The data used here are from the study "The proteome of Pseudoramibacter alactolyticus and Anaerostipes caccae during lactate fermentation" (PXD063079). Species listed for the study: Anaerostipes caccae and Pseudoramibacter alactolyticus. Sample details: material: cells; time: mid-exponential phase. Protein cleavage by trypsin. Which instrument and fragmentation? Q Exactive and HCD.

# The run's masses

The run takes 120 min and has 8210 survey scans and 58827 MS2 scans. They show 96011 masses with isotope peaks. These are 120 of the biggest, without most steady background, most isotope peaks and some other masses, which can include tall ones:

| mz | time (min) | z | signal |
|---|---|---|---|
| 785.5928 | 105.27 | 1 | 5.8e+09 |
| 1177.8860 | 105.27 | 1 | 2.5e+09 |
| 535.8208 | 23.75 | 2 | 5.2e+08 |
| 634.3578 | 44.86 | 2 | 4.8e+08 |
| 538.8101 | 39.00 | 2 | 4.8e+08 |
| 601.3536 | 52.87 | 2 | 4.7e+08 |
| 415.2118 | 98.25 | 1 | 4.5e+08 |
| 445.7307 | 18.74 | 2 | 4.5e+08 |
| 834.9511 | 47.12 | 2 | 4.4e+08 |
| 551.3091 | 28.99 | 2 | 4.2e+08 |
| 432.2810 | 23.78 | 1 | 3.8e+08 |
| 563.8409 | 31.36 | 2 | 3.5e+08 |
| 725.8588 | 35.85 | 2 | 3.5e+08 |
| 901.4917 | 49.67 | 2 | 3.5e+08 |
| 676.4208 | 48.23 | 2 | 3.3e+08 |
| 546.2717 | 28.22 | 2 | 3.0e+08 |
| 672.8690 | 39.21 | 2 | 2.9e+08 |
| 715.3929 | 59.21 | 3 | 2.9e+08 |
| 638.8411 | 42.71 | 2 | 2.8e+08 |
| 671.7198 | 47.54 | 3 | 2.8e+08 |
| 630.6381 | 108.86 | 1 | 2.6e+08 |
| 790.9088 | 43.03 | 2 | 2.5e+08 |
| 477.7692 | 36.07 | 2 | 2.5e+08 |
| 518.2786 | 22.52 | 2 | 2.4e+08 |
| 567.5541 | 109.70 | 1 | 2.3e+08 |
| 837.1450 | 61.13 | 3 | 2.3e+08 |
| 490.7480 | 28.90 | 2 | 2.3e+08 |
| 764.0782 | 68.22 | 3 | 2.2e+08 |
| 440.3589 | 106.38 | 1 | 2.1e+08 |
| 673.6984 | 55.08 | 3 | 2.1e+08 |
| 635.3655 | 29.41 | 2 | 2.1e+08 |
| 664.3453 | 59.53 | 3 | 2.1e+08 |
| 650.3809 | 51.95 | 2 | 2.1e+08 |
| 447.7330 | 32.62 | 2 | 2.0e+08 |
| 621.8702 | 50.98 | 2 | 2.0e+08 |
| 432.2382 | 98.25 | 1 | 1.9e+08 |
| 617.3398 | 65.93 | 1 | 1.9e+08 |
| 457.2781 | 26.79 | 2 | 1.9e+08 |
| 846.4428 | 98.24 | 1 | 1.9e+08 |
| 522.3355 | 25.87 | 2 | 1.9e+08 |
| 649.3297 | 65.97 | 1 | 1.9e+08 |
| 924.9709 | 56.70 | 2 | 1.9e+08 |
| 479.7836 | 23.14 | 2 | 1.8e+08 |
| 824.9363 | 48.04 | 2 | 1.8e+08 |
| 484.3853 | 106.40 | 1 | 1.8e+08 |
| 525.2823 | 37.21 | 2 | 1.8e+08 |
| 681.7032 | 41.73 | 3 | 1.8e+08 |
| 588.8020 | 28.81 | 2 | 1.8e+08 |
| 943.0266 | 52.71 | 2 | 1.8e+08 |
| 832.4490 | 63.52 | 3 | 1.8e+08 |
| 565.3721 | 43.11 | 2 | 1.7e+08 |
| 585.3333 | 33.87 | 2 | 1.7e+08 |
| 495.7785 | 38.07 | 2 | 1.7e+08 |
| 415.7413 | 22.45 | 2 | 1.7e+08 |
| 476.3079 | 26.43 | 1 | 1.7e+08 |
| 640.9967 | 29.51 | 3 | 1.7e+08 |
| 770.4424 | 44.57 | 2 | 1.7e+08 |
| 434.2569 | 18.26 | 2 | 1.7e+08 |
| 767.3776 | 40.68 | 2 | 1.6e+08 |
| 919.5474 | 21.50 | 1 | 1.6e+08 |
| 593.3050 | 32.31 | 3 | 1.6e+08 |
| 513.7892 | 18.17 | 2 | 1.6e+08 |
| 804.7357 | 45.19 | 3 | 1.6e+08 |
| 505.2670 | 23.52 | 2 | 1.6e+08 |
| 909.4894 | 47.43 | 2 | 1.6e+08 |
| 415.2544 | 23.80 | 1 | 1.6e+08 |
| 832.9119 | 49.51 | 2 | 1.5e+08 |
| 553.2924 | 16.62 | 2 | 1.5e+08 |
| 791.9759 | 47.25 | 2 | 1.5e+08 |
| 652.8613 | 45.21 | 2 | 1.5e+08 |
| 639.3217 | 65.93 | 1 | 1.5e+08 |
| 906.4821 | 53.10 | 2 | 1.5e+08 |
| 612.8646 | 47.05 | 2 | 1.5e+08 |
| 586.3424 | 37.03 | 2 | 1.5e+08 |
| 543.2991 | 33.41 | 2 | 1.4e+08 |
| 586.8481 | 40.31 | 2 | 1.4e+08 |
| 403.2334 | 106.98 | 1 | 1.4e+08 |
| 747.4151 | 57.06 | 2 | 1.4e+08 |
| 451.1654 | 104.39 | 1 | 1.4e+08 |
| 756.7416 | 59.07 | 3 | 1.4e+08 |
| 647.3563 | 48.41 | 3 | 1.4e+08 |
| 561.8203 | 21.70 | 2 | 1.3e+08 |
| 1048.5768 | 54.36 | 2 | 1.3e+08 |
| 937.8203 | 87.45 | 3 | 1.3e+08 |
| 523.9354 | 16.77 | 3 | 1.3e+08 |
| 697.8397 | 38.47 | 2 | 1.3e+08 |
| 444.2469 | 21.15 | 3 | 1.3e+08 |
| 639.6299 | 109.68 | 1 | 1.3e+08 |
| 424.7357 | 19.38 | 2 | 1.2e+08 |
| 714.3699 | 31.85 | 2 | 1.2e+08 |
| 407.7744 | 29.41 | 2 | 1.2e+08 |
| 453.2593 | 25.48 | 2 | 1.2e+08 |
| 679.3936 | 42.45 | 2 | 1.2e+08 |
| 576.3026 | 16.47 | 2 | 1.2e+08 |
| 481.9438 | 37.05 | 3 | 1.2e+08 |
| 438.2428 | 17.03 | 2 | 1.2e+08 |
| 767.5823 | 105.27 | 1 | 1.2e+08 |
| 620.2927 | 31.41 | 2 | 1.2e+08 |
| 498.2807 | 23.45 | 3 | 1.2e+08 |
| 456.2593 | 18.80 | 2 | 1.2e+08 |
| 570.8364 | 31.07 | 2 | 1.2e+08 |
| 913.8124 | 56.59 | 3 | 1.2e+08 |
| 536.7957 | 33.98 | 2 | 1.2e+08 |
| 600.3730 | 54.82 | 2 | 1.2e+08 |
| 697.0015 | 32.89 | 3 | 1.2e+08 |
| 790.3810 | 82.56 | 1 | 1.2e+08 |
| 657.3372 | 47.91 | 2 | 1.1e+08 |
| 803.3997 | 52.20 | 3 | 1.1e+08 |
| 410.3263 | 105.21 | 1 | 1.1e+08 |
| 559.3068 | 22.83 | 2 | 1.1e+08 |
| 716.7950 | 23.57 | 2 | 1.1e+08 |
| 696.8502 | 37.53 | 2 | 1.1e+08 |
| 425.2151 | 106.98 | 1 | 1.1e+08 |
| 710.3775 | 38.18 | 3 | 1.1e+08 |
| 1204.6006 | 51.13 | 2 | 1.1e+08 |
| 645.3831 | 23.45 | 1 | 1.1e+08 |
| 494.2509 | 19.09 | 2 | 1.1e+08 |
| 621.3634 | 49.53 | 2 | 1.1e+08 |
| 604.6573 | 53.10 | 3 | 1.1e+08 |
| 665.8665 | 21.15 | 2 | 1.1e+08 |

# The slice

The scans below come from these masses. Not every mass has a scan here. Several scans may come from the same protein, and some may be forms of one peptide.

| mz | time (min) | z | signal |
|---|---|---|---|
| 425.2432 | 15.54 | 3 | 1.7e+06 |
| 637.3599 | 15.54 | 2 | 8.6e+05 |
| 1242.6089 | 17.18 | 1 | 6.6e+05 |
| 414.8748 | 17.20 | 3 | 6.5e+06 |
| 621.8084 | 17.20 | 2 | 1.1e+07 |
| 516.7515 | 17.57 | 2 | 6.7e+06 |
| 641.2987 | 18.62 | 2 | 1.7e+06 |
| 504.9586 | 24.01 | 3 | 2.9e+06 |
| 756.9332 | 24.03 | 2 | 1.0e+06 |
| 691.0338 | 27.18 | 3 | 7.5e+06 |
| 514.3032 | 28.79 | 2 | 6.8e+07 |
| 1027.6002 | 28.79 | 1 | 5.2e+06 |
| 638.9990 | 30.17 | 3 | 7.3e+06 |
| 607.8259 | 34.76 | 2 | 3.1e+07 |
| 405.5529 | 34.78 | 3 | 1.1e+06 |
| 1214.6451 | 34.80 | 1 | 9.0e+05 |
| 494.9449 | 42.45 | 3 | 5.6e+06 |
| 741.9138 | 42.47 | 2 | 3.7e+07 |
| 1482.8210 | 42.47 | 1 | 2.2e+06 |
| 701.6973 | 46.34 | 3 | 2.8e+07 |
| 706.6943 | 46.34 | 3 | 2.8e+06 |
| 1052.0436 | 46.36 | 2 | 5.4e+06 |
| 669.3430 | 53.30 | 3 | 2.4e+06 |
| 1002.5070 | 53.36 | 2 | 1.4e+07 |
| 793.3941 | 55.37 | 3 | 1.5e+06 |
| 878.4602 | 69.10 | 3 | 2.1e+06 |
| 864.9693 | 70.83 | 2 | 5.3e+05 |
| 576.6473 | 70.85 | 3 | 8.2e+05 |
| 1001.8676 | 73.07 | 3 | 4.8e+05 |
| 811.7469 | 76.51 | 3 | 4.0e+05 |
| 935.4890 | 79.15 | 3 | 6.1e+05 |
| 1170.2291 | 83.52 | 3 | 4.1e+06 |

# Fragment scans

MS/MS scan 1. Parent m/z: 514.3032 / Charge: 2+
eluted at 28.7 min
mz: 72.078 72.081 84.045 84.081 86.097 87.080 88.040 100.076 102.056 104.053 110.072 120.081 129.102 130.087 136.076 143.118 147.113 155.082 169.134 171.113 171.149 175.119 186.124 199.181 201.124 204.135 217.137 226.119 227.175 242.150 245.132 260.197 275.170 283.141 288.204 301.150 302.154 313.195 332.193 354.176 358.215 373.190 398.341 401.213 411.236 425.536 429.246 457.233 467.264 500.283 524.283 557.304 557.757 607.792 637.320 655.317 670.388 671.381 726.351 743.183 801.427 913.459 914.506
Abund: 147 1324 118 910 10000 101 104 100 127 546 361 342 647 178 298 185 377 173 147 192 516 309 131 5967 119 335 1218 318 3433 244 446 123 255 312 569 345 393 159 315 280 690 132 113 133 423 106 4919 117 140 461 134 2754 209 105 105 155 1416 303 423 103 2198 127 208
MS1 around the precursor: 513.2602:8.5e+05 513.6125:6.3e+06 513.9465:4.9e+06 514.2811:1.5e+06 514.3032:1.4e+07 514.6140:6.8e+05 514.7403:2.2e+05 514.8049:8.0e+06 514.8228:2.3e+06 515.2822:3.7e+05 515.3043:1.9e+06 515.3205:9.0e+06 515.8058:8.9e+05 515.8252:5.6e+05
Explained peaks: 147.11: y(1) | 204.14: y(2) | 275.17: y(3) | 332.19: y(4) | 429.25: y(5) | 500.28: y(6) | 557.30: y(7) | 670.39: y(8) | 801.43: y(9) | 401.21: y(9)++ | 914.51: y(10) | 227.18: b(2) | 358.22: b(3) | 129.10: y(1)-H2O | 130.09: y(1)-NH3 | 186.12: y(2)-H2O | 199.18: a(2) | 143.12: internal LG-CO | 155.08: internal PG | 171.11: internal LG | 217.14: internal IM-CO | 226.12: internal GAP | 242.15: internal LGA | 245.13: internal IM | 283.14: internal GAPG | 302.15: internal MLG | 373.19: internal MLGA | 84.08: immonium K-NH3 | 86.10: immonium L/I | 104.05: immonium M
Possible sequences:
#1 IIMLGAPGAGK: secure, 99%
Source protein: Adenylate kinase (adk, B0MGV8, Anaerostipes caccae)

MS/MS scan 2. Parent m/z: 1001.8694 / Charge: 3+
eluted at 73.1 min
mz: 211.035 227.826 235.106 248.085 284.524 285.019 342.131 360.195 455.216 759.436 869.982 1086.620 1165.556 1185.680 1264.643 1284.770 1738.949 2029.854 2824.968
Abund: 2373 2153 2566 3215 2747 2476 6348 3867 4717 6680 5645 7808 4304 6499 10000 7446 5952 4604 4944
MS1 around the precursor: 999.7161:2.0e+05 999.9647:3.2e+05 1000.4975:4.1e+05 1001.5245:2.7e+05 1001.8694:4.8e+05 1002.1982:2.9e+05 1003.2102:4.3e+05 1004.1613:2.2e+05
Explained peaks: 759.44: y(6) | 1086.62: y(9) | 1185.68: y(10) | 1284.77: y(11) | 1738.95: y(15) | 869.98: y(15)++ | 1165.56: b(10) | 1264.64: b(11) | 342.13: internal PDE | 455.22: internal PDEL
Possible sequences:
#1 AKEYM[+15.9949]DQGLLVPDELVVDLVVDRIEK isolated at M+1: uncertain, 60%
#2 something unlisted: uncertain, 40%
Source protein: Adenylate kinase (adk, B0MGV8, Anaerostipes caccae), if the peptide is right

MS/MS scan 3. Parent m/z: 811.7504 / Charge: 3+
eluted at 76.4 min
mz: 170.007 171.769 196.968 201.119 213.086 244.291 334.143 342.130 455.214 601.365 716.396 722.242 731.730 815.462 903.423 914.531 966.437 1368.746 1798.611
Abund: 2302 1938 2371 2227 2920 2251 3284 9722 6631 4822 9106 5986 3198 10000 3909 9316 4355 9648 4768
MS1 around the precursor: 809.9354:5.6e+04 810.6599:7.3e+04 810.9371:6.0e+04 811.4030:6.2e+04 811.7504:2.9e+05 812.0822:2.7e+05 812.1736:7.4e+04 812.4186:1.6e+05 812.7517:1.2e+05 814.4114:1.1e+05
Explained peaks: 601.37: y(5) | 716.40: y(6) | 815.46: y(7) | 914.53: y(8) | 1368.75: y(12) | 966.44: b(8) | 722.24: b(6)-H2O | 213.09: internal PD | 342.13: internal PDE | 455.21: internal PDEL
Possible sequences:
#1 EYM[+15.9949]DQGLLVPDELVVDLVVDR: probable, 90%
Source protein: Adenylate kinase (adk, B0MGV8, Anaerostipes caccae)

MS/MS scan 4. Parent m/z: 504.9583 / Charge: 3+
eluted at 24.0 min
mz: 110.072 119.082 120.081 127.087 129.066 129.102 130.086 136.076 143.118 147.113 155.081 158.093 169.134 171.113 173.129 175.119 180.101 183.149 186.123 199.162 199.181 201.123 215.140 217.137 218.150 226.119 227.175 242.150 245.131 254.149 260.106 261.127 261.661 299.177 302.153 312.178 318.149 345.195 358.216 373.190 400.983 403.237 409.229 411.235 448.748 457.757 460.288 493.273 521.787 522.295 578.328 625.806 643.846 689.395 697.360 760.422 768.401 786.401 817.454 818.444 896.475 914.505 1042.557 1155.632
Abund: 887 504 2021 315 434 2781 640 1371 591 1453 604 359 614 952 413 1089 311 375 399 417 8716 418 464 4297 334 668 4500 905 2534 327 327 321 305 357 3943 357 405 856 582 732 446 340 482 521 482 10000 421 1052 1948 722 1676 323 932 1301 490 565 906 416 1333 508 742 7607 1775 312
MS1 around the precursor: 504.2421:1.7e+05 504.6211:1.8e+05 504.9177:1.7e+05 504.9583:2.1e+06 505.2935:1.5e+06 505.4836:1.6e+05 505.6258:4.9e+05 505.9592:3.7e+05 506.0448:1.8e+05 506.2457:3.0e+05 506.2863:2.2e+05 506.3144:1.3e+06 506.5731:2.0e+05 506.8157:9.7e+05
Compared with scan 1, the neutral mass is about 485.26 Da heavier. Shared peaks include scan 1's b(2), b(3) and y(1). Moved by the same mass: that scan's y(2) to 689.40 (y(7) here), y(3) to 760.42 (y(8) here), y(4) to 817.45 (y(9) here), y(5) to 914.51 (y(10) here), y(7) to 1042.56 (y(12) here).
Explained peaks: 147.11: y(1) | 218.15: y(2) | 689.40: y(7) | 345.20: y(7)++ | 760.42: y(8) | 817.45: y(9) | 409.23: y(9)++ | 914.51: y(10) | 457.76: y(10)++ | 493.27: y(11)++ | 1042.56: y(12) | 521.79: y(12)++ | 1155.63: y(13) | 578.33: y(13)++ | 643.85: y(14)++ | 227.18: b(2) | 358.22: b(3) | 129.10: y(1)-H2O | 130.09: y(1)-NH3 | 201.12: y(2)-NH3 | 448.75: y(10)-H2O++ | 199.18: a(2) | 127.09: internal PG-CO | 129.07: internal GA | 143.12: internal LG-CO | 155.08: internal PG | 171.11: internal LG | 186.12: internal GK | 217.14: internal IM-CO | 226.12: internal GAP | 242.15: internal LGA | 245.13: internal IM | 302.15: internal MLG | 373.19: internal MLGA | 411.24: internal PGAGK
Possible sequences:
#1 IIMLGAPGAGKGTQAK: secure, 99%
Source protein: Adenylate kinase (adk, B0MGV8, Anaerostipes caccae)

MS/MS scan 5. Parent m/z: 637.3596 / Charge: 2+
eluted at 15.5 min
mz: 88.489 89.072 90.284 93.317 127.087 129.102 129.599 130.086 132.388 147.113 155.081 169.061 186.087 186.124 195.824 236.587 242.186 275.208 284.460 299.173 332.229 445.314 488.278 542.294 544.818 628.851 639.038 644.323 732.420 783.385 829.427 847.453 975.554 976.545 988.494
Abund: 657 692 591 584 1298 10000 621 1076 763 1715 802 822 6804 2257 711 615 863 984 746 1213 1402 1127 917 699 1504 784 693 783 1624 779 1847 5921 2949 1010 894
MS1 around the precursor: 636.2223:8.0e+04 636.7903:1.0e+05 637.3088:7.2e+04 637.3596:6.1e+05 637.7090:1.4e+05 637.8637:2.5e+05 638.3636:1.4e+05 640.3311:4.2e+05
Explained peaks: 147.11: y(1) | 275.21: y(2) | 332.23: y(3) | 445.31: y(4) | 732.42: y(7) | 847.45: y(8) | 975.55: y(9) | 488.28: y(9)++ | 544.82: y(10)++ | 186.09: b(2) | 299.17: b(3) | 542.29: b(5) | 129.10: y(1)-H2O | 130.09: y(1)-NH3 | 169.06: b(2)-NH3 | 628.85: precursor-NH3++ | 186.12: internal GK | 242.19: internal IK
Possible sequences:
#1 ANIKN[+0.9840]GTELGKK: secure, 99%
Source protein: Adenylate kinase (adk, B0MGV8, Anaerostipes caccae)

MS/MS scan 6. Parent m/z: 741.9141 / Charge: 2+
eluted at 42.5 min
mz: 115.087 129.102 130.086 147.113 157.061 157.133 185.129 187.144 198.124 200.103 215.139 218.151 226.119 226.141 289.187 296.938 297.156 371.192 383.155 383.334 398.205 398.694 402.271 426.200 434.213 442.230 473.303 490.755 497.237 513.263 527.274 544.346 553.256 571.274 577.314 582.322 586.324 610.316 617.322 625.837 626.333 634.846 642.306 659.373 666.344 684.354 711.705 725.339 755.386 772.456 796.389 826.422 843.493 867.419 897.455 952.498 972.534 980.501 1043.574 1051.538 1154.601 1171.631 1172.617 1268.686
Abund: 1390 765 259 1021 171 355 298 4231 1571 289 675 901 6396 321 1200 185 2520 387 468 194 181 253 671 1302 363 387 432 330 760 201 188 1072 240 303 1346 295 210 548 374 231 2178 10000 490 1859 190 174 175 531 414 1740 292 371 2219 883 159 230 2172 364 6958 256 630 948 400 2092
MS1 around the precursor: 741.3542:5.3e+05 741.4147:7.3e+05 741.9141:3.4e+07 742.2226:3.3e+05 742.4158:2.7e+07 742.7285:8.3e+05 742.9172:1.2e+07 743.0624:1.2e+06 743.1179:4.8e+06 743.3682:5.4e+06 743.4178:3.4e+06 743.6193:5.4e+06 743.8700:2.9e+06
Explained peaks: 147.11: y(1) | 218.15: y(2) | 289.19: y(3) | 402.27: y(4) | 473.30: y(5) | 544.35: y(6) | 659.37: y(7) | 772.46: y(8) | 843.49: y(9) | 972.53: y(10) | 1043.57: y(11) | 1171.63: y(12) | 586.32: y(12)++ | 1268.69: y(13) | 634.85: y(13)++ | 215.14: b(2) | 129.10: y(1)-H2O | 130.09: y(1)-NH3 | 1154.60: y(12)-NH3 | 577.31: y(12)-H2O++ | 625.84: y(13)-H2O++ | 626.33: y(13)-NH3++ | 187.14: a(2) | 157.13: internal AL-CO | 185.13: internal AL | 198.12: internal PQ-CO | 200.10: internal QA | 226.12: internal PQ | 297.16: internal PQA | 371.19: internal ALDA | 426.20: internal PQAE | 497.24: internal PQAEA | 610.32: internal PQAEAL
Possible sequences:
#1 TIPQAEALDAALAAK: secure, 99%
Source protein: Adenylate kinase (adk, B0MGV8, Anaerostipes caccae)

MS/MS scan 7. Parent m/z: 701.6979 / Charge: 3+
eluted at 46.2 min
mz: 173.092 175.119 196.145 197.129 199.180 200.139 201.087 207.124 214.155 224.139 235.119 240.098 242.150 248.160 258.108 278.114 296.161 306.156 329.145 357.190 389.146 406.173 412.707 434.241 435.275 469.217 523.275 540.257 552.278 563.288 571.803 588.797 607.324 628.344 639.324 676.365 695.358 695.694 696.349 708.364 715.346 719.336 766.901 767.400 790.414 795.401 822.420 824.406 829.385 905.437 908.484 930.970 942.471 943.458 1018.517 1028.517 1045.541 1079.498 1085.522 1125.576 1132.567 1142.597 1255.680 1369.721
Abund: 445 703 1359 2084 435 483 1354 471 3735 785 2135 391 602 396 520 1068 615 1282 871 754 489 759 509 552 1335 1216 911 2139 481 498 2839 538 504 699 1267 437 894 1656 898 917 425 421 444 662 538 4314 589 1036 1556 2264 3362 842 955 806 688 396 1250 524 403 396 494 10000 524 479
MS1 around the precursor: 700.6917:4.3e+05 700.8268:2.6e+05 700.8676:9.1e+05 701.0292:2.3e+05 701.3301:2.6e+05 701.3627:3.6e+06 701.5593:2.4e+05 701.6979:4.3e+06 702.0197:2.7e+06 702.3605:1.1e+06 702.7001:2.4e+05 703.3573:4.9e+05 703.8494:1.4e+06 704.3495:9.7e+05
Explained peaks: 175.12: y(1) | 435.28: y(3) | 607.32: y(5) | 708.36: y(6) | 795.40: y(7) | 908.48: y(8) | 1045.54: y(9) | 523.28: y(9)++ | 1142.60: y(10) | 571.80: y(10)++ | 1255.68: y(11) | 628.34: y(11)++ | 1369.72: y(12) | 766.90: y(13)++ | 930.97: y(16)++ | 242.15: b(2) | 1028.52: y(9)-NH3 | 1125.58: y(10)-NH3 | 563.29: y(10)-NH3++ | 676.37: y(12)-H2O++ | 822.42: y(14)-NH3++ | 224.14: b(2)-H2O | 296.16: b(3)-NH3 | 552.28: b(5)-H2O | 715.35: b(6)-H2O | 829.39: b(7)-H2O | 942.47: b(8)-H2O | 943.46: b(8)-NH3 | 588.80: b(10)-H2O++ | 214.16: a(2) | 695.36: precursor-H2O+++ | 173.09: internal AE-CO | 201.09: internal AE | 207.12: internal PH-CO | 235.12: internal PH | 240.10: internal EQ-H2O | 258.11: internal EQ | 278.11: internal YN | 329.15: internal AEQ | 406.17: internal QYN | 695.69: precursor-H2O+++ isotope | 767.40: y(13)++ isotope
Possible sequences:
#1 QIAEQYNIPHISTGDIFR isolated at M+1: secure, 99%
Source protein: Adenylate kinase (adk, B0MGV8, Anaerostipes caccae)

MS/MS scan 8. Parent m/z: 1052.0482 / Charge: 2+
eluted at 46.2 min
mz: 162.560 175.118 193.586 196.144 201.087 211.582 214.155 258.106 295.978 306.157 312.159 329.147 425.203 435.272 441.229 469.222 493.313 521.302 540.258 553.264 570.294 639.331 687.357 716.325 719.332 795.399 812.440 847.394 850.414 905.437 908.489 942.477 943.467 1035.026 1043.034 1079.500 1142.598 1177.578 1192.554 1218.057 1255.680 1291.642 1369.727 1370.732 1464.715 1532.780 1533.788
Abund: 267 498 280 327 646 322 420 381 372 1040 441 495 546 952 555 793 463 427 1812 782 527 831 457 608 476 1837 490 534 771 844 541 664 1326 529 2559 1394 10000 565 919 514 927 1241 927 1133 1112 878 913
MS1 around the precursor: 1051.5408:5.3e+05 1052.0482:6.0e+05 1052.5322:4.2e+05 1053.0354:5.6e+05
Explained peaks: 175.12: y(1) | 435.27: y(3) | 795.40: y(7) | 908.49: y(8) | 1142.60: y(10) | 1255.68: y(11) | 1369.73: y(12) | 1532.78: y(13) | 570.29: b(5) | 847.39: b(7) | 425.20: b(4)-NH3 | 553.26: b(5)-NH3 | 716.33: b(6)-NH3 | 942.48: b(8)-H2O | 1177.58: b(10)-NH3 | 214.16: a(2) | 1043.03: precursor-NH3++ | 201.09: internal AE | 258.11: internal EQ | 329.15: internal AEQ | 1370.73: y(12) isotope | 1533.79: y(13) isotope
Possible sequences:
#1 QIAEQYNIPHISTGDIFR isolated at M+1: probable, 90%
Source protein: Adenylate kinase (adk, B0MGV8, Anaerostipes caccae)

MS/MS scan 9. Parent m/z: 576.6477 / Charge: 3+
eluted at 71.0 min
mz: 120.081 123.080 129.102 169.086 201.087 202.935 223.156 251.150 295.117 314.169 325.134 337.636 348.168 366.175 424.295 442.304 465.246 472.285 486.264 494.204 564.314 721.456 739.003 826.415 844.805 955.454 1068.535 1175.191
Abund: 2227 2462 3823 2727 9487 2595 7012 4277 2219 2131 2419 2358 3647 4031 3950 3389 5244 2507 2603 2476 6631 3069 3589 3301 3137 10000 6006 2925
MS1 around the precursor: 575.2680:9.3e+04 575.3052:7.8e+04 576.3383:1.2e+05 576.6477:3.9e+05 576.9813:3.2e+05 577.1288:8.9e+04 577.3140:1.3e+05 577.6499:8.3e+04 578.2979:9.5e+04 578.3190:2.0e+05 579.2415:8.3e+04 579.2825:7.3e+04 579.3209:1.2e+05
Explained peaks: 251.15: b(2) | 366.18: b(3) | 465.25: b(4) | 564.31: b(5) | 826.42: b(7) | 955.45: b(8) | 1068.54: b(9) | 201.09: y(2)-H2O | 314.17: y(3)-H2O | 348.17: b(3)-H2O | 223.16: a(2) | 442.30: internal IKSI | 120.08: immonium F
Possible sequences:
#1 HIDVVFDEIKSILEA: secure, 99%
Source protein: Adenylate kinase (adk, B0MGV8, Anaerostipes caccae)

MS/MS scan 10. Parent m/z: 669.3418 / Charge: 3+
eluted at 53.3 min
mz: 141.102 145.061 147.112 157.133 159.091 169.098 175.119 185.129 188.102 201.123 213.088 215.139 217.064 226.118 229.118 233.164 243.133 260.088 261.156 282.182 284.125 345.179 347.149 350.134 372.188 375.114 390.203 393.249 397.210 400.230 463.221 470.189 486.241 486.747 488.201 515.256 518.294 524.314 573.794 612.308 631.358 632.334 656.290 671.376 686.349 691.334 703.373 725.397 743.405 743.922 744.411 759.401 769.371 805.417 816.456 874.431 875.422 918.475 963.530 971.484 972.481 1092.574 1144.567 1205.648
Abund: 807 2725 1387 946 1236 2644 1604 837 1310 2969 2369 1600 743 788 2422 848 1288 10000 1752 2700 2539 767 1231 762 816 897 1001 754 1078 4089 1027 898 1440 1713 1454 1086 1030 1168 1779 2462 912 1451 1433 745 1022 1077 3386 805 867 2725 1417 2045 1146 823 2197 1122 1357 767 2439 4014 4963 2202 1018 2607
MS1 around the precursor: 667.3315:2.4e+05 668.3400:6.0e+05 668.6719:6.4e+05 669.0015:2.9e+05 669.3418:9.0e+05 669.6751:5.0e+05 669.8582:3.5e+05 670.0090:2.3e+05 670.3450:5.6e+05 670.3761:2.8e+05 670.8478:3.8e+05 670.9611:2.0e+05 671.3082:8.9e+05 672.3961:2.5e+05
Explained peaks: 175.12: y(1) | 759.40: y(6) | 874.43: y(7) | 971.48: y(8) | 486.24: y(8)++ | 229.12: b(2) | 463.22: b(4) | 691.33: b(6) | 201.12: a(2) | 486.75: y(8)++ isotope | 972.48: y(8) isotope
Possible sequences:
#1 IDYALDIEVPDENIIDR isolated at M+3: probable, 90%
Source protein: Adenylate kinase (adk, B0MGV8, Anaerostipes caccae)

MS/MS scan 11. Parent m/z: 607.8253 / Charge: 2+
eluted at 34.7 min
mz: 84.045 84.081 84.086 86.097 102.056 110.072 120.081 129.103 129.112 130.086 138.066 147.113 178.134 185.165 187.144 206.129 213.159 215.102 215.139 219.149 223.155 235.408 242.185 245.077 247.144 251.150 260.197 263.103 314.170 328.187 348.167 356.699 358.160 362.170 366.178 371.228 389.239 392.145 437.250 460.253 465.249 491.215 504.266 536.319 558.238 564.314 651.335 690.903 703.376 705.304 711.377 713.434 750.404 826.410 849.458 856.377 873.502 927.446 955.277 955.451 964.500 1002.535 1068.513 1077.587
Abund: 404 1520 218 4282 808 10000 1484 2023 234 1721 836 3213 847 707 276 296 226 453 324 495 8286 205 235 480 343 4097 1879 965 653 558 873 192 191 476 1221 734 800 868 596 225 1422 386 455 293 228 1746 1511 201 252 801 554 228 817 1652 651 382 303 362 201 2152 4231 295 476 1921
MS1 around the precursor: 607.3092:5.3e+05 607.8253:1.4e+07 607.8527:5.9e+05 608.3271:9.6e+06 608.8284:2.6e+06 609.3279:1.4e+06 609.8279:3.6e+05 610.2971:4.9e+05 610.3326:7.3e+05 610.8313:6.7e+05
Against scan 9, this peptide measures about 513.29 Da lighter. The peaks in common include that scan's b(2), b(3), b(4), b(5), b(7) and b(8).
Explained peaks: 147.11: y(1) | 260.20: y(2) | 389.24: y(3) | 504.27: y(4) | 651.34: y(5) | 750.40: y(6) | 964.50: y(8) | 1077.59: y(9) | 251.15: b(2) | 366.18: b(3) | 465.25: b(4) | 564.31: b(5) | 711.38: b(6) | 826.41: b(7) | 955.45: b(8) | 129.10: y(1)-H2O | 130.09: y(1)-NH3 | 242.19: y(2)-H2O | 371.23: y(3)-H2O | 348.17: b(3)-H2O | 223.16: a(2) | 437.25: a(4) | 536.32: a(5) | 215.10: internal DV | 219.15: internal VF-CO | 245.08: internal DE | 247.14: internal VF | 263.10: internal FD | 314.17: internal DVV | 328.19: internal IDV | 358.16: internal DEI | 362.17: internal VFD | 392.15: internal FDE | 491.22: internal VFDE | 84.05: immonium E-H2O | 84.08: immonium K-NH3 | 86.10: immonium L/I | 102.06: immonium E | 110.07: immonium H | 120.08: immonium F
Possible sequences:
#1 HIDVVFDEIK: secure, 99%
Source protein: Adenylate kinase (adk, B0MGV8, Anaerostipes caccae)

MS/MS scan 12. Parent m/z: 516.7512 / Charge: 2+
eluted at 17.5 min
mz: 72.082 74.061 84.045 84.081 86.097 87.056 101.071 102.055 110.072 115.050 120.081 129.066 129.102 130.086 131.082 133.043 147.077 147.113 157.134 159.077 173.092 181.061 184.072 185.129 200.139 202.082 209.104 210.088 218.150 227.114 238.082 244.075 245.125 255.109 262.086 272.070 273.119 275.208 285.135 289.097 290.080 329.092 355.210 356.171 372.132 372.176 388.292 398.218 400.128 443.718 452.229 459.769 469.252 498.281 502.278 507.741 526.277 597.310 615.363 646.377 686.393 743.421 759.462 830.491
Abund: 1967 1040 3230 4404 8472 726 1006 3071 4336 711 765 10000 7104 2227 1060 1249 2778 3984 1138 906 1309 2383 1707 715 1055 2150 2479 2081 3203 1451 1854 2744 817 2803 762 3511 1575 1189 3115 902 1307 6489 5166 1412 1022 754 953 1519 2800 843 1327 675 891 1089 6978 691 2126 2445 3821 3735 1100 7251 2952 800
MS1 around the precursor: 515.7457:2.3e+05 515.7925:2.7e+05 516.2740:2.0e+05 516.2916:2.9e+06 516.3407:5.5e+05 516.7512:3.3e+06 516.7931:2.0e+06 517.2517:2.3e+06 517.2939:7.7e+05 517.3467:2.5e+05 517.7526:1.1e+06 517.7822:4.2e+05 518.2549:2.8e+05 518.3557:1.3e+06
Explained peaks: 147.11: y(1) | 218.15: y(2) | 355.21: y(3) | 502.28: y(4) | 615.36: y(5) | 686.39: y(6) | 743.42: y(7) | 452.23: y(8)++ | 290.08: b(2) | 129.10: y(1)-H2O | 130.09: y(1)-NH3 | 200.14: y(2)-H2O | 443.72: y(8)-NH3++ | 272.07: b(2)-H2O | 329.09: b(3)-H2O | 400.13: b(4)-H2O | 102.06: a(1) | 262.09: a(2) | 507.74: precursor-H2O++ | 101.07: internal GA-CO | 129.07: internal GA | 157.13: internal AI-CO | 185.13: internal AI | 209.10: internal HA | 285.14: internal FH | 289.10: internal C[+57.0215]GA | 356.17: internal FHA | 398.22: internal IFH | 84.05: immonium E-H2O | 84.08: immonium K-NH3 | 86.10: immonium L/I | 110.07: immonium H | 120.08: immonium F | 133.04: immonium C(cam)
Possible sequences:
#1 EC[+57.0215]GAIFHAK: secure, 99%
Source protein: Adenylate kinase (adk, B0MGV8, Anaerostipes caccae)
Apparently also in the isolation window: GGSAIEELKK, 2+, precursor 516.29. Ions: 115.05: b(2) | 202.08: b(3) | 273.12: b(4) | 275.21: y(2) | 388.29: y(3) | 646.38: y(5) | 759.46: y(6)

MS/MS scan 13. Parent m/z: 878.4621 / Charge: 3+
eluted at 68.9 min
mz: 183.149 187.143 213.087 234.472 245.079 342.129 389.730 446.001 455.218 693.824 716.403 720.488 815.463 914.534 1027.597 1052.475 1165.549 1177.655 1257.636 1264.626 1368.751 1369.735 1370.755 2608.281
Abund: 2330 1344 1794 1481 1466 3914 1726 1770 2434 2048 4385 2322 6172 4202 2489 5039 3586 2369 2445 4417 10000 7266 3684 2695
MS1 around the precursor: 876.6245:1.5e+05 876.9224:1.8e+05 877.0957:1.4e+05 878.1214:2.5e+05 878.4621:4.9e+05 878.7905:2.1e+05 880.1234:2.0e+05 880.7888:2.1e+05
Explained peaks: 716.40: y(6) | 815.46: y(7) | 914.53: y(8) | 1027.60: y(9) | 1368.75: y(12) | 1052.48: b(9) | 1165.55: b(10) | 1264.63: b(11) | 213.09: internal PD | 245.08: internal DE | 342.13: internal PDE | 455.22: internal PDEL
Possible sequences:
#1 AKEYM[+15.9949]DQGLLVPDELVVDLVVDR isolated at M+1: probable, 90%
Source protein: Adenylate kinase (adk, B0MGV8, Anaerostipes caccae)

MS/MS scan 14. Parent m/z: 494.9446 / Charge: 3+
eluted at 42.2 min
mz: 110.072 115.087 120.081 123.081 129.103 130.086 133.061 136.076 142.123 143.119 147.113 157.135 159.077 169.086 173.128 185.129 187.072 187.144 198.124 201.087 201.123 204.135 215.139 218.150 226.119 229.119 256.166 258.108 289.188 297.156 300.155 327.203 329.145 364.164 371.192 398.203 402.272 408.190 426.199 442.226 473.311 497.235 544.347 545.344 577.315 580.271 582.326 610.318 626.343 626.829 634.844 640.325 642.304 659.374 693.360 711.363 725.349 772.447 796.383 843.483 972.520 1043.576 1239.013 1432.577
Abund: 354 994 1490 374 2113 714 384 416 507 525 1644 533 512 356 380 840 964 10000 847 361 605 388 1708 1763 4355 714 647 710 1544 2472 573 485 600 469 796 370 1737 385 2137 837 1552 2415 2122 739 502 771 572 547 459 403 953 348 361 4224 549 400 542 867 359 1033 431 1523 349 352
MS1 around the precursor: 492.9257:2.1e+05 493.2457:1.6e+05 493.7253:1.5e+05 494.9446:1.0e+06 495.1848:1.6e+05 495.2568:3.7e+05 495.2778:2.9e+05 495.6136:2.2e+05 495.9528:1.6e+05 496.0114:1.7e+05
Same neutral mass as scan 6, at another charge and at about the same time. The peaks in common include that scan's y(4), y(5), y(6), y(7), y(8), y(9), y(11) and y(13)++.
Explained peaks: 147.11: y(1) | 218.15: y(2) | 289.19: y(3) | 402.27: y(4) | 473.31: y(5) | 544.35: y(6) | 659.37: y(7) | 772.45: y(8) | 843.48: y(9) | 1043.58: y(11) | 634.84: y(13)++ | 215.14: b(2) | 640.33: b(6) | 711.36: b(7) | 129.10: y(1)-H2O | 130.09: y(1)-NH3 | 201.12: y(2)-NH3 | 577.32: y(12)-H2O++ | 626.34: y(13)-NH3++ | 693.36: b(7)-H2O | 187.14: a(2) | 157.14: internal AL-CO | 159.08: internal DA-CO | 185.13: internal AL | 187.07: internal DA | 198.12: internal PQ-CO | 201.09: internal AE | 226.12: internal PQ | 229.12: internal LD | 256.17: internal AAL | 258.11: internal DAA | 297.16: internal PQA | 300.16: internal ALD | 327.20: internal AALA | 329.15: internal QAE | 371.19: internal ALDA | 426.20: internal PQAE | 497.24: internal PQAEA | 610.32: internal PQAEAL
Possible sequences:
#1 TIPQAEALDAALAAK: secure, 99%
Source protein: Adenylate kinase (adk, B0MGV8, Anaerostipes caccae)

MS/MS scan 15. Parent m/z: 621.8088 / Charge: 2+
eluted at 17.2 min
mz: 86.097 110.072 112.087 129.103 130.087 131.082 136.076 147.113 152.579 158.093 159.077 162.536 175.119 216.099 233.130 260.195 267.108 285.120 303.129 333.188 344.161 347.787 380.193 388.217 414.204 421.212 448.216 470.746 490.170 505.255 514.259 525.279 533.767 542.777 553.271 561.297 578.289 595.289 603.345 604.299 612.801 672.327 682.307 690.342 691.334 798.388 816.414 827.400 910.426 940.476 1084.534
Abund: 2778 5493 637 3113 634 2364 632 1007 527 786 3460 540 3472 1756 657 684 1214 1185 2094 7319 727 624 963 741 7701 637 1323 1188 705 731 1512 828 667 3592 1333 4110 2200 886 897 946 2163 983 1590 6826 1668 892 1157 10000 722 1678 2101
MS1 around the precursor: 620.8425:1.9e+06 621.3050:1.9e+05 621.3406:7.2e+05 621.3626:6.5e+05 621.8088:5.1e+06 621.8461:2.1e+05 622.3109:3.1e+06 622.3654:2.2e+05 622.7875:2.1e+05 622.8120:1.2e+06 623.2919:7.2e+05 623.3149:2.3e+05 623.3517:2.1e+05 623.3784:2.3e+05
Explained peaks: 175.12: y(1) | 333.19: y(3) | 448.22: y(4) | 561.30: y(5) | 690.34: y(6) | 827.40: y(7) | 414.20: y(7)++ | 940.48: y(8) | 470.75: y(8)++ | 514.26: y(9)++ | 1084.53: y(10) | 542.78: y(10)++ | 578.29: y(11)++ | 159.08: b(2) | 216.10: b(3) | 303.13: b(4) | 553.27: b(6) | 682.31: b(7) | 910.43: b(9) | 158.09: y(1)-NH3 | 672.33: y(6)-H2O | 505.26: y(9)-H2O++ | 533.77: y(10)-H2O++ | 285.12: b(4)-H2O | 131.08: a(2) | 525.28: a(6) | 612.80: precursor-H2O++ | 267.11: internal HE | 380.19: internal LHE | 86.10: immonium L/I | 110.07: immonium H | 112.09: immonium R-NH3
Possible sequences:
#1 SAGSLHEIDGTR: secure, 99%
Source protein: Adenylate kinase (adk, B0MGV8, Anaerostipes caccae)

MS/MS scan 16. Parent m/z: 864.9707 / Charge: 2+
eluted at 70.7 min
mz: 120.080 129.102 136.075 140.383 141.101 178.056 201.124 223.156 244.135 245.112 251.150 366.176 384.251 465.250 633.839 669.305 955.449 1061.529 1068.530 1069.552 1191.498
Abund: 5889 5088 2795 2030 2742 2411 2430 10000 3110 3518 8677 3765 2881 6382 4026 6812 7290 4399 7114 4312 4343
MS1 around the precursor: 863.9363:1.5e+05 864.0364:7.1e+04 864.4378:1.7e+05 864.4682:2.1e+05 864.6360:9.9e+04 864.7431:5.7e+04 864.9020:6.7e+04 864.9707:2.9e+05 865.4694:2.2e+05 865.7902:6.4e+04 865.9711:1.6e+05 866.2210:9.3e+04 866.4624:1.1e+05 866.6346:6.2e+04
Explained peaks: 251.15: b(2) | 366.18: b(3) | 465.25: b(4) | 955.45: b(8) | 1068.53: b(9) | 223.16: a(2) | 201.12: internal SI | 120.08: immonium F
Possible sequences:
#1 HIDVVFDEIKSILEA isolated at M+1: favoured, 75%
#2 something unlisted: outside chance, 25%
Source protein: Adenylate kinase (adk, B0MGV8, Anaerostipes caccae), if the peptide is right

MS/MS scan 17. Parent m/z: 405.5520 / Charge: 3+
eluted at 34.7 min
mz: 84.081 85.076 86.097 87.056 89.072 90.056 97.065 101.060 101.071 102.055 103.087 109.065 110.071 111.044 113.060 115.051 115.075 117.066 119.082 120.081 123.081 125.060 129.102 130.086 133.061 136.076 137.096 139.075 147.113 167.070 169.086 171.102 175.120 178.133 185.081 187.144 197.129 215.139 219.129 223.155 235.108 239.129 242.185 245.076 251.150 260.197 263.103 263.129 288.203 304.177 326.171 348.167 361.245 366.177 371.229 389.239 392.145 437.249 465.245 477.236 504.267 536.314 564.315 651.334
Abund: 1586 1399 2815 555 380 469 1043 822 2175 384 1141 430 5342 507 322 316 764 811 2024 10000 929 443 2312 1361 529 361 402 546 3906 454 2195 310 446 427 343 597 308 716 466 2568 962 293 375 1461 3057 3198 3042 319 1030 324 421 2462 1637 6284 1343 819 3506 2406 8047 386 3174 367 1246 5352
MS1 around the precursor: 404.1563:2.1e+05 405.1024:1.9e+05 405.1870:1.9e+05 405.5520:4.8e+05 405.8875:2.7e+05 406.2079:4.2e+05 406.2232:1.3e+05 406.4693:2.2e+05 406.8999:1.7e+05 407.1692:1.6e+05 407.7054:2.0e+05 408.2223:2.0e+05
Same neutral mass as scan 11, in a different charge state and at about the same time. The peaks in common include scan 11's b(3), b(4), b(5), y(1), y(2), y(3), y(4) and y(5).
Explained peaks: 147.11: y(1) | 260.20: y(2) | 389.24: y(3) | 504.27: y(4) | 651.33: y(5) | 326.17: y(5)++ | 251.15: b(2) | 366.18: b(3) | 465.25: b(4) | 564.32: b(5) | 129.10: y(1)-H2O | 130.09: y(1)-NH3 | 242.19: y(2)-H2O | 371.23: y(3)-H2O | 348.17: b(3)-H2O | 223.16: a(2) | 437.25: a(4) | 235.11: internal FD-CO | 245.08: internal DE | 263.10: internal FD | 392.15: internal FDE | 84.08: immonium K-NH3 | 86.10: immonium L/I | 102.06: immonium E | 110.07: immonium H | 120.08: immonium F
Possible sequences:
#1 HIDVVFDEIK: secure, 99%
Source protein: Adenylate kinase (adk, B0MGV8, Anaerostipes caccae)

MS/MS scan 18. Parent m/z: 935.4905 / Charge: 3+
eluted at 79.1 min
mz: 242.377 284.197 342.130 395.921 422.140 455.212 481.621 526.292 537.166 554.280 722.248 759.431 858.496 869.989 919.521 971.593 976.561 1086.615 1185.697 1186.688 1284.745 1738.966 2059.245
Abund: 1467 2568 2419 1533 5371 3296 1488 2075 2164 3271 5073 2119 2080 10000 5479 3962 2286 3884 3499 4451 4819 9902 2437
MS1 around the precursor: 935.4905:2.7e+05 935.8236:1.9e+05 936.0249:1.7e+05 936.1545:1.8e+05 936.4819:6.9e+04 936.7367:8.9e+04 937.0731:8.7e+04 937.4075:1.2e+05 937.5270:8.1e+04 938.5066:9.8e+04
Explained peaks: 759.43: y(6) | 858.50: y(7) | 971.59: y(8) | 1086.62: y(9) | 1185.70: y(10) | 1284.75: y(11) | 1738.97: y(15) | 869.99: y(15)++ | 919.52: y(16)++ | 422.14: b(3)-H2O | 537.17: b(4)-H2O | 722.25: b(6)-H2O | 284.20: internal GLL | 342.13: internal PDE | 455.21: internal PDEL | 554.28: internal PDELV
Possible sequences:
#1 EYM[+15.9949]DQGLLVPDELVVDLVVDRIEK isolated at M+1: probable, 90%
Source protein: Adenylate kinase (adk, B0MGV8, Anaerostipes caccae)

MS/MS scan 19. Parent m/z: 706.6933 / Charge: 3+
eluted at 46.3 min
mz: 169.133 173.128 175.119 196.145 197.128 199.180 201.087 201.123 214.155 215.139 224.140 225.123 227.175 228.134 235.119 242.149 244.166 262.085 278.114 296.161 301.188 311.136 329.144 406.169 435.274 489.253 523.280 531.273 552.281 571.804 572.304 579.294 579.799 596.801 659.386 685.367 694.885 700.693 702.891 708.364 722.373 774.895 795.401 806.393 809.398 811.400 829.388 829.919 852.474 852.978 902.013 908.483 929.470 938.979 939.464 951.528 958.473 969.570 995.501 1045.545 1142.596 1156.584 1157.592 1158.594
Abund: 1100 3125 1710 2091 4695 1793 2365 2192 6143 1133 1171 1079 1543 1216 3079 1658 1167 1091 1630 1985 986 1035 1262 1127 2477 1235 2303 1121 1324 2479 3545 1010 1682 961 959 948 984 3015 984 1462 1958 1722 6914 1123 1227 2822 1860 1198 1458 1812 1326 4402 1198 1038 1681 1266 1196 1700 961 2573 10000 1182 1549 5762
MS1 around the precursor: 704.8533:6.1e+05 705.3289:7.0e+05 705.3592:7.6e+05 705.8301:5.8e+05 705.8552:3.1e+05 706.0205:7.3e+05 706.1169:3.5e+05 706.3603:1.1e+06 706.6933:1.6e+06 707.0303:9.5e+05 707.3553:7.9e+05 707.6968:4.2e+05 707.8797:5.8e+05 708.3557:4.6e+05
Explained peaks: 175.12: y(1) | 435.27: y(3) | 708.36: y(6) | 795.40: y(7) | 908.48: y(8) | 1045.55: y(9) | 523.28: y(9)++ | 1158.59: y(10) | 579.80: y(10)++ | 774.90: y(13)++ | 995.50: y(17)++ | 242.15: b(2) | 829.92: y(14)-H2O++ | 224.14: b(2)-H2O | 225.12: b(2)-NH3 | 296.16: b(3)-NH3 | 552.28: b(5)-H2O | 829.39: b(7)-H2O | 214.16: a(2) | 700.69: precursor-H2O+++ | 173.13: internal IS-CO | 201.09: internal AE | 201.12: internal IS | 228.13: internal NI | 278.11: internal YN | 311.14: internal AEQ-H2O | 329.14: internal AEQ
Possible sequences:
#1 QIAEQYNIP[+15.9949]HISTGDIFR: uncertain, 50%
#2 QIAEQYNIPH[+15.9949]ISTGDIFR: outside chance, 10%
#3 something unlisted: uncertain, 40%
The site of the modification is ambiguous.
Source protein: Adenylate kinase (adk, B0MGV8, Anaerostipes caccae), if the peptide is right

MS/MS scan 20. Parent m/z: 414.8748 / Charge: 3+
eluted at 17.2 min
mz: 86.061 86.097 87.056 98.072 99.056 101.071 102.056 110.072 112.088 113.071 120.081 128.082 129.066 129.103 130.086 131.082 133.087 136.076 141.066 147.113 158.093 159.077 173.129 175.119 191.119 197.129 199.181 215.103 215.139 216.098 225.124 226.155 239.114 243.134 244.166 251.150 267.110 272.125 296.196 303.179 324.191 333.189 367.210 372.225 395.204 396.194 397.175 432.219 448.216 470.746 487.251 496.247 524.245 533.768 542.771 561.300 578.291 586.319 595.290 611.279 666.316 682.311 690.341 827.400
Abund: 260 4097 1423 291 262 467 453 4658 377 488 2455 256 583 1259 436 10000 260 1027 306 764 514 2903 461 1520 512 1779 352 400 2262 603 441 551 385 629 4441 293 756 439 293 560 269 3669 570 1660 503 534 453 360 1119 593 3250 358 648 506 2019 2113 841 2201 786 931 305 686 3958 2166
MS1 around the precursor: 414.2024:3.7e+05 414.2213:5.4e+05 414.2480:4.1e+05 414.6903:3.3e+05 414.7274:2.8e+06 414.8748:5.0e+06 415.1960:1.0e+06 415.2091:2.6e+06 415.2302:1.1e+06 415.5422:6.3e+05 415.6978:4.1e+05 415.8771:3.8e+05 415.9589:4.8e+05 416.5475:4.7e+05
Same neutral mass as scan 15, at another charge and at about the same time. Shared peaks include scan 15's y(3), y(4), y(5), y(6), y(7), y(8)++, y(10)++ and y(11)++.
Explained peaks: 175.12: y(1) | 333.19: y(3) | 448.22: y(4) | 561.30: y(5) | 690.34: y(6) | 827.40: y(7) | 470.75: y(8)++ | 542.77: y(10)++ | 578.29: y(11)++ | 159.08: b(2) | 216.10: b(3) | 682.31: b(7) | 158.09: y(1)-NH3 | 533.77: y(10)-H2O++ | 141.07: b(2)-H2O | 131.08: a(2) | 101.07: internal AG-CO | 129.07: internal AG | 215.14: internal EI-CO | 225.12: internal EI-H2O | 239.11: internal HE-CO | 243.13: internal EI | 251.15: internal LH | 267.11: internal HE | 395.20: internal GSLH | 86.10: immonium L/I | 102.06: immonium E | 110.07: immonium H | 112.09: immonium R-NH3
Possible sequences:
#1 SAGSLHEIDGTR: secure, 99%
Source protein: Adenylate kinase (adk, B0MGV8, Anaerostipes caccae)

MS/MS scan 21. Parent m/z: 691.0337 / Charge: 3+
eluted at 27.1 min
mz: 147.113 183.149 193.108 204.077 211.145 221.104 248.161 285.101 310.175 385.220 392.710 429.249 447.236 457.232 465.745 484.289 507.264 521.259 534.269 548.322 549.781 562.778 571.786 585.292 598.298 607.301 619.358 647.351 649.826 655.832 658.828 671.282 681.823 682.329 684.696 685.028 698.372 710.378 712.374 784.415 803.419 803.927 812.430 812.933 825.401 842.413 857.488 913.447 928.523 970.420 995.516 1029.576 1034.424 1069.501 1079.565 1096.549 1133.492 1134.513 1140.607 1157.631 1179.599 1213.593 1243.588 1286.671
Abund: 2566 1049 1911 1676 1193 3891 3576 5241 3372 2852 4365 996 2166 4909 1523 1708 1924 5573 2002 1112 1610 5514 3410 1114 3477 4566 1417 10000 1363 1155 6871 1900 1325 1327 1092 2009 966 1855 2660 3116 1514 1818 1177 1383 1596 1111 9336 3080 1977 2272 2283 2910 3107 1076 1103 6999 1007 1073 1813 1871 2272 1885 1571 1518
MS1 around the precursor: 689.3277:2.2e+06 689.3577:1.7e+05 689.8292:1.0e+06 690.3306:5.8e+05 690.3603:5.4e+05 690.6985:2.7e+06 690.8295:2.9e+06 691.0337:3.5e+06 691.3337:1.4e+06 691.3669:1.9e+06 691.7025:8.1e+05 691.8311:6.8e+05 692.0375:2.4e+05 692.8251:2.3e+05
Explained peaks: 147.11: y(1) | 310.18: y(2) | 447.24: y(3) | 534.27: y(4) | 857.49: y(7) | 429.25: y(7)++ | 928.52: y(8) | 1029.58: y(9) | 1157.63: y(10) | 1286.67: y(11) | 385.22: b(3) | 484.29: b(4) | 647.35: b(5) | 784.42: b(6) | 392.71: b(6)++ | 913.45: b(7) | 457.23: b(7)++ | 521.26: b(8)++ | 571.79: b(9)++ | 1213.59: b(10) | 607.30: b(10)++ | 655.83: b(11)++ | 712.37: b(12)++ | 812.43: b(14)++ | 1140.61: y(10)-NH3 | 562.78: b(9)-H2O++ | 598.30: b(10)-H2O++ | 803.42: b(14)-H2O++ | 803.93: b(14)-NH3++ | 619.36: a(5) | 684.70: precursor-H2O+++ | 685.03: precursor-NH3+++ | 183.15: internal PL-CO | 211.15: internal PL | 548.32: internal PLISH | 812.93: b(14)++ isotope
Possible sequences:
#1 RLDVYHEQTAPLISHYK isolated at M+1: secure, 99%
Source protein: Adenylate kinase (adk, B0MGV8, Anaerostipes caccae)

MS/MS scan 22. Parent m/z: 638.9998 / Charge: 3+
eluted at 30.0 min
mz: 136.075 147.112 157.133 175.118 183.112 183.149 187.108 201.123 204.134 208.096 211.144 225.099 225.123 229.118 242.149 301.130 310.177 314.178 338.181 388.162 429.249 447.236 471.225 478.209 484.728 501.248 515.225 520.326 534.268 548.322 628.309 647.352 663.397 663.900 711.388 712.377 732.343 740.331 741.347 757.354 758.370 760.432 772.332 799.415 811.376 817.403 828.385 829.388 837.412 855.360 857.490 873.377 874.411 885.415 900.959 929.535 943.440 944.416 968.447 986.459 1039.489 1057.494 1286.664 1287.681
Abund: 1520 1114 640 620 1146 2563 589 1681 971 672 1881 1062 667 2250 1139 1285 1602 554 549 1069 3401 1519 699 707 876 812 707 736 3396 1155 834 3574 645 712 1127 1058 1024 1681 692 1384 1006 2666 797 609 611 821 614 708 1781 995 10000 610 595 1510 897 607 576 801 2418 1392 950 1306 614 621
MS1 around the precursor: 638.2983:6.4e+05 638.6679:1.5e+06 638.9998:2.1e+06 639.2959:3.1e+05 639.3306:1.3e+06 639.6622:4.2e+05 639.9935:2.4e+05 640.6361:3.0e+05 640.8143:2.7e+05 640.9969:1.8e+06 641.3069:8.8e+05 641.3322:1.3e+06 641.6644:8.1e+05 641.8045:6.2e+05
Explained peaks: 147.11: y(1) | 310.18: y(2) | 447.24: y(3) | 534.27: y(4) | 647.35: y(5) | 760.43: y(6) | 857.49: y(7) | 429.25: y(7)++ | 1286.66: y(11) | 712.38: y(12)++ | 900.96: y(15)++ | 229.12: b(2) | 628.31: b(5) | 757.35: b(6) | 885.42: b(7) | 986.46: b(8) | 1057.49: b(9) | 968.45: b(8)-H2O | 484.73: b(8)-H2O++ | 1039.49: b(9)-H2O | 201.12: a(2) | 183.15: internal PL-CO | 211.14: internal PL | 225.10: internal SH | 301.13: internal YH | 338.18: internal ISH | 388.16: internal SHY | 501.25: internal ISHY | 515.23: internal DVYH | 548.32: internal PLISH | 711.39: internal PLISHY | 136.08: immonium Y
Possible sequences:
#1 LDVYHEQTAPLISHYK isolated at M+1: secure, 99%
Source protein: Adenylate kinase (adk, B0MGV8, Anaerostipes caccae)

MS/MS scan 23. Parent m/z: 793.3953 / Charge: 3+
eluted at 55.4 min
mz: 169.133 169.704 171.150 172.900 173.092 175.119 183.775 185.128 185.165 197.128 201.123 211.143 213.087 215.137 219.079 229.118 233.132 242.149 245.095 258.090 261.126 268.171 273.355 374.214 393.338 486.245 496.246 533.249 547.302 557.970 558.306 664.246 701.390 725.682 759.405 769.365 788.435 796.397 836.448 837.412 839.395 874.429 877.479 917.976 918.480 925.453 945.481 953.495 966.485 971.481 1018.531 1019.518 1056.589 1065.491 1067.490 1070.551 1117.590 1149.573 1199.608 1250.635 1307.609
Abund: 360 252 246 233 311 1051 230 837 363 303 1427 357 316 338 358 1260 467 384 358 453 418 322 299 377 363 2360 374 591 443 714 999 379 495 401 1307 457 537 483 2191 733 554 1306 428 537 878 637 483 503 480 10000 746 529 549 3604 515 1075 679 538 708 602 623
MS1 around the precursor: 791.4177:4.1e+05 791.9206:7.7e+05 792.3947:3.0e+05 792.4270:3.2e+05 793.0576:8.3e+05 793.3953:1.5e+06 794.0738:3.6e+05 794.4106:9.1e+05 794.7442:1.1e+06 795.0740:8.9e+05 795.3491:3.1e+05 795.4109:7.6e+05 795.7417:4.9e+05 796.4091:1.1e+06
Explained peaks: 175.12: y(1) | 759.41: y(6) | 874.43: y(7) | 971.48: y(8) | 486.25: y(8)++ | 1070.55: y(9) | 1199.61: y(10) | 1065.49: b(9) | 533.25: b(9)++ | 1307.61: b(11) | 219.08: a(2) | 169.13: internal VP-CO | 185.13: internal AL | 197.13: internal VP | 201.12: internal ID-CO | 213.09: internal PD | 229.12: internal ID
Possible sequences:
#1 DMKIDYALDIEVPDENIIDR isolated at M+1: probable, 90%
Source protein: Adenylate kinase (adk, B0MGV8, Anaerostipes caccae)

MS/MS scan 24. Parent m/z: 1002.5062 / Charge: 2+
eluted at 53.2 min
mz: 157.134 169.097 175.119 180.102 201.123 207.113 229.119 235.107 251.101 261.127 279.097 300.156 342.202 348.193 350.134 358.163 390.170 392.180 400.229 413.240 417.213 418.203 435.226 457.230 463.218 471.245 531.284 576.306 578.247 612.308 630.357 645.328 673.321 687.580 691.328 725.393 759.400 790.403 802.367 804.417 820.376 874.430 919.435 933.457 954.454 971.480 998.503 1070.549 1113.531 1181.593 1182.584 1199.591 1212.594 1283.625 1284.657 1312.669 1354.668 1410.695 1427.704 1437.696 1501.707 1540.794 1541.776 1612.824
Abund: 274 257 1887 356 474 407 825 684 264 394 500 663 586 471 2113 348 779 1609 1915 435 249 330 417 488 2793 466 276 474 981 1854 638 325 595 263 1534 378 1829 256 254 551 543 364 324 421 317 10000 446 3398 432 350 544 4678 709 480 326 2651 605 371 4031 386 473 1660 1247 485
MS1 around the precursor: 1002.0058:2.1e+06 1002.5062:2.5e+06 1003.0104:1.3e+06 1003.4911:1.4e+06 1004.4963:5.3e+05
Explained peaks: 175.12: y(1) | 630.36: y(5) | 759.40: y(6) | 874.43: y(7) | 971.48: y(8) | 1070.55: y(9) | 1199.59: y(10) | 1312.67: y(11) | 1427.70: y(12) | 1540.79: y(13) | 229.12: b(2) | 392.18: b(3) | 463.22: b(4) | 576.31: b(5) | 691.33: b(6) | 804.42: b(7) | 933.46: b(8) | 954.45: y(8)-NH3 | 673.32: b(6)-H2O | 201.12: a(2) | 435.23: a(4) | 207.11: internal YA-CO | 235.11: internal YA | 251.10: internal DY-CO | 279.10: internal DY | 300.16: internal ALD | 342.20: internal LDI | 348.19: internal YAL | 350.13: internal DYA | 358.16: internal DIE | 413.24: internal ALDI | 457.23: internal DIEV | 471.25: internal LDIE
Possible sequences:
#1 IDYALDIEVPDENIIDR isolated at M+1: secure, 99%
Source protein: Adenylate kinase (adk, B0MGV8, Anaerostipes caccae)

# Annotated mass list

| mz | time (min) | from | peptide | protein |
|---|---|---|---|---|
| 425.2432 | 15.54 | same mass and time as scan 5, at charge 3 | ANIKN[+0.9840]GTELGKK | adk |
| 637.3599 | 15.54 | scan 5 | ANIKN[+0.9840]GTELGKK | adk |
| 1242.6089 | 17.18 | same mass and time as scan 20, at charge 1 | SAGSLHEIDGTR | adk |
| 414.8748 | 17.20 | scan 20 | SAGSLHEIDGTR | adk |
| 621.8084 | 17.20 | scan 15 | SAGSLHEIDGTR | adk |
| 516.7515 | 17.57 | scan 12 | EC[+57.0215]GAIFHAK | adk |
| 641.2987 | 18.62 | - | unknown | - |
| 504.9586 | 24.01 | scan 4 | IIMLGAPGAGKGTQAK | adk |
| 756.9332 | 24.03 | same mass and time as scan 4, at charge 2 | IIMLGAPGAGKGTQAK | adk |
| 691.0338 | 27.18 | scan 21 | RLDVYHEQTAPLISHYK isolated at M+1 | adk |
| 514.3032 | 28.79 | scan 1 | IIMLGAPGAGK | adk |
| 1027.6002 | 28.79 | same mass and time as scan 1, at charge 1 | IIMLGAPGAGK | adk |
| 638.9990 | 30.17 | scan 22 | LDVYHEQTAPLISHYK isolated at M+1 | adk |
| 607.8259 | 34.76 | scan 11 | HIDVVFDEIK | adk |
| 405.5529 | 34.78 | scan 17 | HIDVVFDEIK | adk |
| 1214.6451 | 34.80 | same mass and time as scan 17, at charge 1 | HIDVVFDEIK | adk |
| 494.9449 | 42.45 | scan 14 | TIPQAEALDAALAAK | adk |
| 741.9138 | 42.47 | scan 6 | TIPQAEALDAALAAK | adk |
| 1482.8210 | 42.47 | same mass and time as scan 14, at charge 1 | TIPQAEALDAALAAK | adk |
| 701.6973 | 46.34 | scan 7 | QIAEQYNIPHISTGDIFR isolated at M+1 | adk |
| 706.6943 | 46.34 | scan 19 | QIAEQYNIP[+15.9949]HISTGDIFR (uncertain) | adk, if the peptide is right |
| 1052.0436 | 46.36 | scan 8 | QIAEQYNIPHISTGDIFR isolated at M+1 | adk |
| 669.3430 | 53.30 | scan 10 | IDYALDIEVPDENIIDR isolated at M+3 | adk |
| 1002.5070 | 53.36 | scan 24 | IDYALDIEVPDENIIDR isolated at M+1 | adk |
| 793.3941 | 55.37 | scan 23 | DMKIDYALDIEVPDENIIDR isolated at M+1 | adk |
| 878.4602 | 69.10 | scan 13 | AKEYM[+15.9949]DQGLLVPDELVVDLVVDR isolated at M+1 | adk |
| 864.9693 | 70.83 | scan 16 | HIDVVFDEIKSILEA isolated at M+1 (uncertain) | adk, if the peptide is right |
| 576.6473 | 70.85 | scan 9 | HIDVVFDEIKSILEA | adk |
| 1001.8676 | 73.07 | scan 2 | AKEYM[+15.9949]DQGLLVPDELVVDLVVDRIEK isolated at M+1 (uncertain) | adk, if the peptide is right |
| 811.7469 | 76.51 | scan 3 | EYM[+15.9949]DQGLLVPDELVVDLVVDR | adk |
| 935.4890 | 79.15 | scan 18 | EYM[+15.9949]DQGLLVPDELVVDLVVDRIEK isolated at M+1 | adk |
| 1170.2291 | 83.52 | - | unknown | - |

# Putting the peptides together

- Scans 1, 3, 4, 5, 6, 7, 8, 9, 10, 11, 12, 13, 14, 15, 17, 18, 20, 21, 22, 23 and 24: 16 peptides of Adenylate kinase (adk, B0MGV8, Anaerostipes caccae). These scans cover residues 3-74, 89-123, 132-140 and 171-214 of its 214 residues. Scans 2, 16 and 19 may belong here too.